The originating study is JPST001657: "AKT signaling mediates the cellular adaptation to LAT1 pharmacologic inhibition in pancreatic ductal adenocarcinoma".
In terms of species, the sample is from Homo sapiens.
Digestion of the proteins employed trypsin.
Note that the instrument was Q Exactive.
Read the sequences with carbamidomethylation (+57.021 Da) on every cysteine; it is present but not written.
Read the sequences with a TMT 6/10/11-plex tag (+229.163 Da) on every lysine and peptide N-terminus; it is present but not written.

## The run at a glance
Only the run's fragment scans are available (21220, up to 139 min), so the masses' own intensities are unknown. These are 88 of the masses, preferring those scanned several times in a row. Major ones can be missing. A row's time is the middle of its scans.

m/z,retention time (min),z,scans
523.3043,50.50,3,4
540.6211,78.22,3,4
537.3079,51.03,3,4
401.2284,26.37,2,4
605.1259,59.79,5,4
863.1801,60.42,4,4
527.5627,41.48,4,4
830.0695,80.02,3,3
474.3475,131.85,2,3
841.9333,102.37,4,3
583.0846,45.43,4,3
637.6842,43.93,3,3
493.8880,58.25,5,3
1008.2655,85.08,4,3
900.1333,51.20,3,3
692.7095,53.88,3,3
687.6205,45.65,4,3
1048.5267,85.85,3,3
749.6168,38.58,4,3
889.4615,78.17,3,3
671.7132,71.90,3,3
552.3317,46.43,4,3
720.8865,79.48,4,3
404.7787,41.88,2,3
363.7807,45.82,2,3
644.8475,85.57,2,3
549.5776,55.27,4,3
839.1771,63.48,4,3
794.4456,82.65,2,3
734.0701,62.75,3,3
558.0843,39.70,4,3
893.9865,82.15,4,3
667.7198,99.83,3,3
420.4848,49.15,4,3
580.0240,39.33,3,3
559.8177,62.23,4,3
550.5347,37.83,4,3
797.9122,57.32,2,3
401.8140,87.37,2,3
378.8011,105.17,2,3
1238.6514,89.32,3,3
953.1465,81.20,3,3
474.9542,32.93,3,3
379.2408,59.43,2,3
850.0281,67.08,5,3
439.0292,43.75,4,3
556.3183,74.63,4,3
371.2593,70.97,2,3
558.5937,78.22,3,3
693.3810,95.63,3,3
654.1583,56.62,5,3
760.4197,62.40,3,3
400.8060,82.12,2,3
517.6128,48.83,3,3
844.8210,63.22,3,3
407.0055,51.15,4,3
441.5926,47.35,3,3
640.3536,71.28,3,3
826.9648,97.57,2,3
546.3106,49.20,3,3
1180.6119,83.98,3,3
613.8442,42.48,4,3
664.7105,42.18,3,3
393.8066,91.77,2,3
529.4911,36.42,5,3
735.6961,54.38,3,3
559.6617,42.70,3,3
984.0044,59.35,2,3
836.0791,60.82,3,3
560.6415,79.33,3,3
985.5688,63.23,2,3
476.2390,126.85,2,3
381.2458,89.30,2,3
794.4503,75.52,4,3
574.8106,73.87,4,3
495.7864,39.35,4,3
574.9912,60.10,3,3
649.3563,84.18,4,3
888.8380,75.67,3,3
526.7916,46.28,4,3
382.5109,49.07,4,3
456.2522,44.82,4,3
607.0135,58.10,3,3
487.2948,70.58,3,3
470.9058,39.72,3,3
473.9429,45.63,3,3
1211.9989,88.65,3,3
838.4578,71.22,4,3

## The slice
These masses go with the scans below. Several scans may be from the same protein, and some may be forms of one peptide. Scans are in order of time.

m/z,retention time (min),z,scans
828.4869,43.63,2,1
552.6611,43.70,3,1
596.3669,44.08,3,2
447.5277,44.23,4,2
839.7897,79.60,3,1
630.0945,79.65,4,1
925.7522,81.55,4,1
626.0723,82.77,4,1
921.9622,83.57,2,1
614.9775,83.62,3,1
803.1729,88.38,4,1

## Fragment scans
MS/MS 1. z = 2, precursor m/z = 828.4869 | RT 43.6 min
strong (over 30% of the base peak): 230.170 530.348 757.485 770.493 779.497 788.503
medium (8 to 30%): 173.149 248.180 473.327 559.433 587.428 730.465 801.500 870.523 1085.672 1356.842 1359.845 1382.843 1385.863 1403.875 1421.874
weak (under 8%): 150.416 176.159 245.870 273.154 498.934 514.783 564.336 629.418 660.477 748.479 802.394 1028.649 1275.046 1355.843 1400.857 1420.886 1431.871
Suggested sequence: KTS[+79.9663]ATVGPK
Est. probability: 0.95
Other candidates: KT[+79.9663]SATVGPK (confidence 0.05)
Same sequence; the site is what is uncertain.
Protein: Histone H2AX (H2AX, P16104)
Assigned peaks for the first candidate:
473.327 → y2+
530.348 → y3+
629.418 → y4+
730.465 → y5+
801.500 → y6+
587.428 → b1+
870.523 → y7-H3PO4+
1028.649 → b6-H3PO4+
1085.672 → b7-H3PO4+
559.433 → a1+
660.477 → a2+
779.497 → precursor-H3PO4++
230.170 → intact tag

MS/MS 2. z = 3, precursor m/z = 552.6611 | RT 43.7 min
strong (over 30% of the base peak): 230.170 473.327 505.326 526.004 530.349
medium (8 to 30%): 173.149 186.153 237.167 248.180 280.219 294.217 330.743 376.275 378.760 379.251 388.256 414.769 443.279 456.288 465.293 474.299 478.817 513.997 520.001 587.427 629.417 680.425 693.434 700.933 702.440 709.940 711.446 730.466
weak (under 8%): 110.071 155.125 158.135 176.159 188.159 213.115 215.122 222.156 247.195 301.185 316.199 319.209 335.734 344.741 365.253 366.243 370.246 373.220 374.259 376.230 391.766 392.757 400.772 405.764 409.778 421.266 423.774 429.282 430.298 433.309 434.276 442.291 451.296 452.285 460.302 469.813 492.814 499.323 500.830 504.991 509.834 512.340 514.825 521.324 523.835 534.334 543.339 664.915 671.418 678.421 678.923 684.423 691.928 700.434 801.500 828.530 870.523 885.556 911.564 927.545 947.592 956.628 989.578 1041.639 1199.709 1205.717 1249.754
Same neutral mass as scan 1, at another charge and at about the same time. Recurring here: that scan's b1+, y2+, y3+, y4+, y5+ and y6+.
Suggested sequence: KTS[+79.9663]ATVGPK
Est. probability: 0.85
Other candidates: KT[+79.9663]SATVGPK (confidence 0.15)
Same sequence; the site is what is uncertain.
Protein: Histone H2AX (H2AX, P16104)
Assigned peaks for the first candidate:
376.275 → y1+
473.327 → y2+
237.167 → y2++
530.349 → y3+
629.417 → y4+
730.466 → y5+
801.500 → y6+
587.427 → b1+
294.217 → b1++
344.741 → b2++
512.340 → y3-H2O+
870.523 → y7-H3PO4+
335.734 → b2-H2O++
379.251 → b3-H3PO4++
828.530 → b4-H3PO4+
414.769 → b4-H3PO4++
465.293 → b5-H3PO4++
514.825 → b6-H3PO4++
543.339 → b7-H3PO4++
520.001 → precursor-H3PO4+++
230.170 → intact tag

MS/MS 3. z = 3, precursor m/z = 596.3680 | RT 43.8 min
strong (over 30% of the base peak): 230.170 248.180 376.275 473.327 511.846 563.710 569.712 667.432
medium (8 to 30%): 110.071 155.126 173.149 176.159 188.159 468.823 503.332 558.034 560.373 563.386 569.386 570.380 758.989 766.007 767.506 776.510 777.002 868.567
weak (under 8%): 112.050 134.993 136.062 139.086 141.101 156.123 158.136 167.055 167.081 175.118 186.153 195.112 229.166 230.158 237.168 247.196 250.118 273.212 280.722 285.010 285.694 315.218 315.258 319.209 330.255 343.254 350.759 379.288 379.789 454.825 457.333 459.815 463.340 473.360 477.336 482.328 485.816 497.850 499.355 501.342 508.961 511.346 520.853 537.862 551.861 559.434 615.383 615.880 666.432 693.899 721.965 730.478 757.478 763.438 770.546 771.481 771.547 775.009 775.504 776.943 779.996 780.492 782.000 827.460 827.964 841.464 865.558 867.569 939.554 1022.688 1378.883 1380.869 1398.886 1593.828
Suggested sequence: LRPKS[+79.9663]PPPK
Est. probability: 0.99
Other candidates: -
Protein: N(6)-adenosine-methyltransferase non-catalytic subunit METTL14 (METTL14, Q9HCE5)
Assigned peaks:
376.275 → y1+
473.327 → y2+
237.168 → y2++
570.380 → y3+
285.694 → y3++
667.432 → y4+
343.254 → b1+
499.355 → b2+
477.336 → b4++
482.328 → b2-NH3+
468.823 → b4-NH3++
1022.688 → b5-H3PO4+
511.846 → b5-H3PO4++
560.373 → b6-H3PO4++
315.258 → a1+
563.710 → precursor-H3PO4+++
230.170 → intact tag

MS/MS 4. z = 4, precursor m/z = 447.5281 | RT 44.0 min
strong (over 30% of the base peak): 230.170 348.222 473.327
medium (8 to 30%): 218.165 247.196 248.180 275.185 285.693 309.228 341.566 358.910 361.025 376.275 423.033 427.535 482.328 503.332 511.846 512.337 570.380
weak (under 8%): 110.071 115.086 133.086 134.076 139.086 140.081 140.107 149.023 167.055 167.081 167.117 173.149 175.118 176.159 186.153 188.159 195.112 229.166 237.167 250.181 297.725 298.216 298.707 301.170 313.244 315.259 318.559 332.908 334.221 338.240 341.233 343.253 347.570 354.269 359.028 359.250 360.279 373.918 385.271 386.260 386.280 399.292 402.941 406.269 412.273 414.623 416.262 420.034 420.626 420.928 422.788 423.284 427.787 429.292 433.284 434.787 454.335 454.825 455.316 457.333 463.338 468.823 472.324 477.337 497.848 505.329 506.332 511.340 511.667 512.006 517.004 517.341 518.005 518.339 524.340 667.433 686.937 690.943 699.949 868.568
Same neutral mass as scan 3, in a different charge state and at about the same time. Shared peaks include that scan's b1+, b4++, y1+, y2+, y2++, y3+, y3++ and y4+.
Suggested sequence: LRPKS[+79.9663]PPPK
Est. probability: 0.99
Other candidates: -
Protein: N(6)-adenosine-methyltransferase non-catalytic subunit METTL14 (METTL14, Q9HCE5)
Assigned peaks:
376.275 → y1+
473.327 → y2+
237.167 → y2++
570.380 → y3+
285.693 → y3++
667.433 → y4+
334.221 → y4++
343.253 → b1+
250.181 → b2++
298.707 → b3++
477.337 → b4++
318.559 → b4+++
359.250 → y1-NH3+
455.316 → y2-H2O+
482.328 → b2-NH3+
468.823 → b4-NH3++
511.846 → b5-H3PO4++
315.259 → a1+
423.033 → precursor-H3PO4++++
230.170 → intact tag
423.284 → precursor-H3PO4++++ 13C

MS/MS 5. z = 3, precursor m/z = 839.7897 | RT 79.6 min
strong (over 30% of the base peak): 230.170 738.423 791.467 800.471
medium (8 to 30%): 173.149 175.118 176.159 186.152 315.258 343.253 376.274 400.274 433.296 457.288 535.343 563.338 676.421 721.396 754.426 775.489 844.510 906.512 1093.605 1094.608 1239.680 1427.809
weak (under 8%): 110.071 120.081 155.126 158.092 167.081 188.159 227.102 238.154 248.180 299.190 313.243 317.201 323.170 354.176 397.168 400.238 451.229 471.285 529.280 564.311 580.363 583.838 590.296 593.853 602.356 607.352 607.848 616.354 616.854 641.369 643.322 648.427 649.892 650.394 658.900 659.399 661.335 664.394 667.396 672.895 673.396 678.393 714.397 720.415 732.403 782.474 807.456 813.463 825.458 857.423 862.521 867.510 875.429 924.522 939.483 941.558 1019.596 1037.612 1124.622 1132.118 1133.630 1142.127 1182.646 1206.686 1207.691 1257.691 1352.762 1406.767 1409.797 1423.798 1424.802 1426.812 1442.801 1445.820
Suggested sequence: S[+79.9663]TENVNKLPELSSFGK
Est. probability: 0.70
Other candidates: ST[+79.9663]ENVNKLPELSSFGK (confidence 0.25)
Same sequence; the site is what is uncertain.
Protein: Rho GTPase-activating protein 12 (ARHGAP12, Q8IWW6)
Assigned peaks for the first candidate:
376.274 → y1+
433.296 → y2+
580.363 → y3+
667.396 → y4+
754.426 → y5+
867.510 → y6+
1093.605 → y8+
1206.686 → y9+
782.474 → y10++
397.168 → b1+
563.338 → y3-NH3+
400.238 → b2-H3PO4+
529.280 → b3-H3PO4+
643.322 → b4-H3PO4+
607.352 → b7-H3PO4++
120.081 → imm F
230.170 → intact tag
607.848 → b7-H3PO4++ 13C
1094.608 → y8+ 13C
1207.691 → y9+ 13C

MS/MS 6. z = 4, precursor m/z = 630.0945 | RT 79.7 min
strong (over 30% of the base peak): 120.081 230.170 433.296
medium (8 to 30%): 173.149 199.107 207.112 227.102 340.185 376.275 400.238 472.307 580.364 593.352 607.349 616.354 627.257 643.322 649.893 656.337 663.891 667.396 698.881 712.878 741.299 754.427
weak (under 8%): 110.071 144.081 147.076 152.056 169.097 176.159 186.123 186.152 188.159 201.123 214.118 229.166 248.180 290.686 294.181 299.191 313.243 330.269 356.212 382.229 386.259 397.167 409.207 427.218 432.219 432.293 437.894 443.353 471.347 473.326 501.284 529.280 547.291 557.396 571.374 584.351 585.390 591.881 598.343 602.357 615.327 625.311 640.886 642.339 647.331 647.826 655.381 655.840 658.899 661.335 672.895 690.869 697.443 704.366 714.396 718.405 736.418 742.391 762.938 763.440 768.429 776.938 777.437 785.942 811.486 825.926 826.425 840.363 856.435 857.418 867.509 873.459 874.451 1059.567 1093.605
Suggested sequence: S[+79.9663]TENVNKLPELSSFGK
Est. probability: 0.98
Other candidates: -
Protein: Rho GTPase-activating protein 12 (ARHGAP12, Q8IWW6)
Assigned peaks:
376.275 → y1+
433.296 → y2+
580.364 → y3+
290.686 → y3++
667.396 → y4+
754.427 → y5+
867.509 → y6+
1093.605 → y8+
397.167 → b1+
627.257 → b3+
741.299 → b4+
840.363 → b5+
656.337 → b7++
712.878 → b8++
825.926 → b10++
736.418 → y5-H2O+
400.238 → b2-H3PO4+
529.280 → b3-H3PO4+
643.322 → b4-H3PO4+
742.391 → b5-H3PO4+
856.435 → b6-H3PO4+
607.349 → b7-H3PO4++
647.331 → b7-H2O++
647.826 → b7-NH3++
663.891 → b8-H3PO4++
704.366 → b8-NH3++
776.938 → b10-H3PO4++
873.459 → b11-H2O++
186.123 → int(NV-CO)
199.107 → int(PE-CO)
201.123 → int(LS)
214.118 → int(NV)
227.102 → int(PE)
340.185 → int(LPE)
427.218 → int(PELS)
443.353 → int(KL-CO)
471.347 → int(KL)
472.307 → int(NK)
571.374 → int(VNK)
585.390 → int(NKL)
697.443 → int(KLPE)
120.081 → imm F
230.170 → intact tag
777.437 → b10-H3PO4++ 13C
826.425 → b10++ 13C

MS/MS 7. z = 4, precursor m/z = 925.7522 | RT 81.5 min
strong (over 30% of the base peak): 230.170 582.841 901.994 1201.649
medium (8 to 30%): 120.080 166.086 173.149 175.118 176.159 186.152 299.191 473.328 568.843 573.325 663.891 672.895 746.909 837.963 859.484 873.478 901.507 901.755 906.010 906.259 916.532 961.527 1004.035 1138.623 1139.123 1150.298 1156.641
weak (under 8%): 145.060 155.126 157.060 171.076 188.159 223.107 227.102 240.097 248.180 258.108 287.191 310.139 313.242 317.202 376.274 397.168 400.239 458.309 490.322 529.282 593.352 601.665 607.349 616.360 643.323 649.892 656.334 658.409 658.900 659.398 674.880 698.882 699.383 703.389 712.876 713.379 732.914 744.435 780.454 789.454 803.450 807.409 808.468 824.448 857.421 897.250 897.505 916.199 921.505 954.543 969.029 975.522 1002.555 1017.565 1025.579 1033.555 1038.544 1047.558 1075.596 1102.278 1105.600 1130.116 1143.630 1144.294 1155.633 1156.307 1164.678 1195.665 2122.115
Relative to scan 6, the neutral mass is about 1182.63 Da heavier. Shared peaks include that scan's b1+, b7++ and b8++.
Suggested sequence: S[+79.9663]TENVNKLPELSSFGKPSSSVQGTGLIR
Est. probability: 0.55
Other candidates: ST[+79.9663]ENVNKLPELSSFGKPSSSVQGTGLIR (confidence 0.45)
Same sequence; the site is what is uncertain.
Protein: Rho GTPase-activating protein 12 (ARHGAP12, Q8IWW6)
Assigned peaks for the first candidate:
175.118 → y1+
458.309 → y4+
744.435 → y7+
1017.565 → y10+
1201.649 → y12+
808.468 → y14++
969.029 → y17++
1025.579 → y18++
1138.623 → y20++
916.199 → y22+++
397.168 → b1+
656.334 → b7++
712.876 → b8++
1130.116 → y20-NH3++
400.239 → b2-H3PO4+
529.282 → b3-H3PO4+
643.323 → b4-H3PO4+
607.349 → b7-H3PO4++
663.891 → b8-H3PO4++
120.080 → imm F
230.170 → intact tag
713.379 → b8++ 13C
916.532 → y22+++ 13C
1139.123 → y20++ 13C

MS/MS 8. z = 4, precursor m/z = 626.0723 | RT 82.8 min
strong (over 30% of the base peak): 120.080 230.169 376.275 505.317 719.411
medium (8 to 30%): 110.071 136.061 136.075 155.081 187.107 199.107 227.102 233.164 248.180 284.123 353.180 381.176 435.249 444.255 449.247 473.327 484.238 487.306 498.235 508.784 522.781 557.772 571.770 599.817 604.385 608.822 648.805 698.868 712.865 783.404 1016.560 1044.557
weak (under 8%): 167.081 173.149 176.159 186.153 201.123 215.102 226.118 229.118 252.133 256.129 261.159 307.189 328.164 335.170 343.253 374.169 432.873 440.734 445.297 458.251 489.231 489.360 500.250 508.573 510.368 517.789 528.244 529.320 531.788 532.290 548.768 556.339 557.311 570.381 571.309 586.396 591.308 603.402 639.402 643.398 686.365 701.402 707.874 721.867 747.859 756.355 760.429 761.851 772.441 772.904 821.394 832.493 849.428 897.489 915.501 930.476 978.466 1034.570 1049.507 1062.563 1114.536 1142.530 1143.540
Suggested sequence: T[+79.9663]RSFGHFPGPEFLDVEK
Est. probability: 0.65
Other candidates: TRS[+79.9663]FGHFPGPEFLDVEK (confidence 0.35)
Same sequence; the site is what is uncertain.
Protein: Rho GTPase-activating protein 12 (ARHGAP12, Q8IWW6)
Assigned peaks for the first candidate:
376.275 → y1+
505.317 → y2+
604.385 → y3+
719.411 → y4+
832.493 → y5+
498.235 → b6++
1142.530 → b7+
571.770 → b7++
648.805 → b9++
432.873 → b9+++
761.851 → b11++
487.306 → y2-H2O+
701.402 → y4-H2O+
556.339 → b3-H3PO4+
760.429 → b5-H3PO4+
897.489 → b6-H3PO4+
449.247 → b6-H3PO4++
489.231 → b6-H2O++
1044.557 → b7-H3PO4+
522.781 → b7-H3PO4++
571.309 → b8-H3PO4++
599.817 → b9-H3PO4++
712.865 → b11-H3PO4++
1114.536 → a7+
155.081 → int(PG)
187.107 → int(DV-CO)
199.107 → int(PE-CO)
201.123 → int(LD-CO)
215.102 → int(DV)
227.102 → int(PE)
229.118 → int(LD)
233.164 → int(FL-CO)
252.133 → int(PGP)
261.159 → int(FL)
284.123 → int(GPE)
374.169 → int(PEF)
381.176 → int(PGPE)
528.244 → int(PGPEF)
110.071 → imm H
120.080 → imm F
230.169 → intact tag
1143.540 → b7+ 13C

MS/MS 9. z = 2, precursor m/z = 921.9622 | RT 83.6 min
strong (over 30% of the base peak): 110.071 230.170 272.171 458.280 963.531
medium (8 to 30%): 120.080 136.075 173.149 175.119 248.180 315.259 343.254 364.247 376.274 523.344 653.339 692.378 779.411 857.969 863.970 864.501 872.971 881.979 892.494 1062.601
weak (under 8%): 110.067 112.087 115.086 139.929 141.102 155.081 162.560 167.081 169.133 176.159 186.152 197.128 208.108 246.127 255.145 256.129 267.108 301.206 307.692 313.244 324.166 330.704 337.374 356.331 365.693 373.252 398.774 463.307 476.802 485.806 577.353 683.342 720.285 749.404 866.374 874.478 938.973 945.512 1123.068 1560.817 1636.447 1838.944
Suggested sequence: IDFSSIAVPGTSS[+79.9663]PR
Est. probability: 0.90
Other candidates: IDFSSIAVPGTS[+79.9663]SPR (confidence 0.05); IDFSSIAVPGT[+79.9663]SSPR (confidence 0.05)
Same sequence; the site is what is uncertain.
Protein: Protein DDI1 homolog 2 (DDI2, Q5TDH0)
Assigned peaks for the first candidate:
175.119 → y1+
272.171 → y2+
343.254 → b1+
458.280 → b2+
692.378 → b4+
779.411 → b5+
892.494 → b6+
963.531 → b7+
1062.601 → b8+
255.145 → y2-NH3+
683.342 → y7-H3PO4+
874.478 → b6-H2O+
945.512 → b7-H2O+
315.259 → a1+
577.353 → a3+
864.501 → a6+
872.971 → precursor-H3PO4++
256.129 → int(PGT)
112.087 → imm R-NH3
120.080 → imm F
230.170 → intact tag

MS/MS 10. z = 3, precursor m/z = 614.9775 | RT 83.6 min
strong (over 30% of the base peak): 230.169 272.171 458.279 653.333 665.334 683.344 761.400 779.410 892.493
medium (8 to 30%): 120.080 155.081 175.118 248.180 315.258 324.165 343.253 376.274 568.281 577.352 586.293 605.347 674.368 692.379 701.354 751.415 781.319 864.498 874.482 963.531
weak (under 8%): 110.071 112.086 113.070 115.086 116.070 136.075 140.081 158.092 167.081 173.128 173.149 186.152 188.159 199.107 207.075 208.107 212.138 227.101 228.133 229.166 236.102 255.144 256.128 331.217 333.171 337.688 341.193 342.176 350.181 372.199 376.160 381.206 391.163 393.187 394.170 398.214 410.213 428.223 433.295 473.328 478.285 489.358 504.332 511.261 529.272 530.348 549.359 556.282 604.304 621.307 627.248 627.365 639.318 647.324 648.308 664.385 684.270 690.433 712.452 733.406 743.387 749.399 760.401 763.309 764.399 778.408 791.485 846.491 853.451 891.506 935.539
Same neutral mass as scan 9, in a different charge state and at about the same time. Shared peaks include scan 9's b1+, b2+, b4+, b5+, b6+, b7+, y1+ and y2+.
Suggested sequence: IDFSSIAVPGTSS[+79.9663]PR
Est. probability: 0.95
Other candidates: -
Protein: Protein DDI1 homolog 2 (DDI2, Q5TDH0)
Assigned peaks:
175.118 → y1+
272.171 → y2+
627.248 → y5+
684.270 → y6+
781.319 → y7+
391.163 → y7++
343.253 → b1+
458.279 → b2+
605.347 → b3+
692.379 → b4+
779.410 → b5+
892.493 → b6+
963.531 → b7+
158.092 → y1-NH3+
255.144 → y2-NH3+
341.193 → y3-H3PO4+
428.223 → y4-H3PO4+
529.272 → y5-H3PO4+
586.293 → y6-H3PO4+
683.344 → y7-H3PO4+
763.309 → y7-H2O+
342.176 → y7-H3PO4++
853.451 → y9-H3PO4+
674.368 → b4-H2O+
761.400 → b5-H2O+
874.482 → b6-H2O+
315.258 → a1+
577.352 → a3+
664.385 → a4+
751.415 → a5+
864.498 → a6+
935.539 → a7+
155.081 → int(PG)
256.128 → int(PGT)
112.086 → imm R-NH3
120.080 → imm F
230.169 → intact tag

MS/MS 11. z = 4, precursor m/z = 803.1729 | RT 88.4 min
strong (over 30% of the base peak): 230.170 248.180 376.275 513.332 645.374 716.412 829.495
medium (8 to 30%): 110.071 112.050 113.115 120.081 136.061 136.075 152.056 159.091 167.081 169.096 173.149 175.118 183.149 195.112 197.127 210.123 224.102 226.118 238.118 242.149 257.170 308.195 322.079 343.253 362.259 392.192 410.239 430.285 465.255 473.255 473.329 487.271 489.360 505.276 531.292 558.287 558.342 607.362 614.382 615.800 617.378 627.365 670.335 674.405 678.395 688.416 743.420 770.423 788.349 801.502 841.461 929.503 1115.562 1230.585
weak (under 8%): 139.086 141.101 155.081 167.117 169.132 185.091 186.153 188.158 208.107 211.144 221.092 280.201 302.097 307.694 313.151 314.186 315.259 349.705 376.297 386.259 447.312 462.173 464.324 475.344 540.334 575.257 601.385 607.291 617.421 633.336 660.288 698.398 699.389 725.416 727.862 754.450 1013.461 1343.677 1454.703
Suggested sequence: ISQSALPPLPGS[+79.9663]PAIQIN[+0.9840]GEWETHK
Est. probability: 0.90
Other candidates: -
Protein: Rho GTPase-activating protein 12 (ARHGAP12, Q8IWW6)
Assigned peaks:
376.275 → y1+
513.332 → y2+
257.170 → y2++
614.382 → y3+
307.694 → y3++
743.420 → y4+
929.503 → y5+
465.255 → y5++
1115.562 → y7+
558.287 → y7++
1230.585 → y8+
615.800 → y8++
1343.677 → y9+
343.253 → b1+
430.285 → b2+
558.342 → b3+
645.374 → b4+
716.412 → b5+
829.495 → b6+
725.416 → y4-H2O+
607.291 → y8-NH3++
1454.703 → y10-NH3+
727.862 → y10-NH3++
540.334 → b3-H2O+
627.365 → b4-H2O+
698.398 → b5-H2O+
699.389 → b5-NH3+
315.259 → a1+
617.378 → a4+
688.416 → a5+
801.502 → a6+
141.101 → int(PA-CO)
155.081 → int(PG)
167.117 → int(PP-CO)
169.096 → int(PA)
183.149 → int(LP-CO)
195.112 → int(PP)
211.144 → int(LP)
242.149 → int(IQ)
302.097 → int(N[+0.9840]GE)
308.195 → int(LPP)
322.079 → int(PGS[+79.9663])
410.239 → int(PAIQ)
110.071 → imm H
159.091 → imm W
230.170 → intact tag

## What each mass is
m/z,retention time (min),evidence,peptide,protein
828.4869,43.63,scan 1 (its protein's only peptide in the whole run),KTS[+79.9663]ATVGPK (site uncertain),H2AX (rests on one peptide)
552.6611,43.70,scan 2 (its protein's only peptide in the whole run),KTS[+79.9663]ATVGPK (site uncertain),H2AX (rests on one peptide)
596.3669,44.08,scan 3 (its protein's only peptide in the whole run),LRPKS[+79.9663]PPPK,METTL14 (rests on one peptide)
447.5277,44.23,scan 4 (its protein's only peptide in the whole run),LRPKS[+79.9663]PPPK,METTL14 (rests on one peptide)
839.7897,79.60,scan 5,S[+79.9663]TENVNKLPELSSFGK (site uncertain),ARHGAP12
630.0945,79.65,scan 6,S[+79.9663]TENVNKLPELSSFGK,ARHGAP12
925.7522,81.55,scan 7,S[+79.9663]TENVNKLPELSSFGKPSSSVQGTGLIR (site uncertain),ARHGAP12
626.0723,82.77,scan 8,T[+79.9663]RSFGHFPGPEFLDVEK (site uncertain),ARHGAP12
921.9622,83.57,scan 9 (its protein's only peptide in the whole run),IDFSSIAVPGTSS[+79.9663]PR (site uncertain),DDI2 (rests on one peptide)
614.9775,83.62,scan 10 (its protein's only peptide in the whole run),IDFSSIAVPGTSS[+79.9663]PR,DDI2 (rests on one peptide)
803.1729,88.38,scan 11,ISQSALPPLPGS[+79.9663]PAIQIN[+0.9840]GEWETHK,ARHGAP12

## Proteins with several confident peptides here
- Scans 5, 6, 7, 8 and 11: 4 peptides of Rho GTPase-activating protein 12 (ARHGAP12, Q8IWW6). These scans cover residues 103-130, 174-190 and 251-275 of its 846 residues.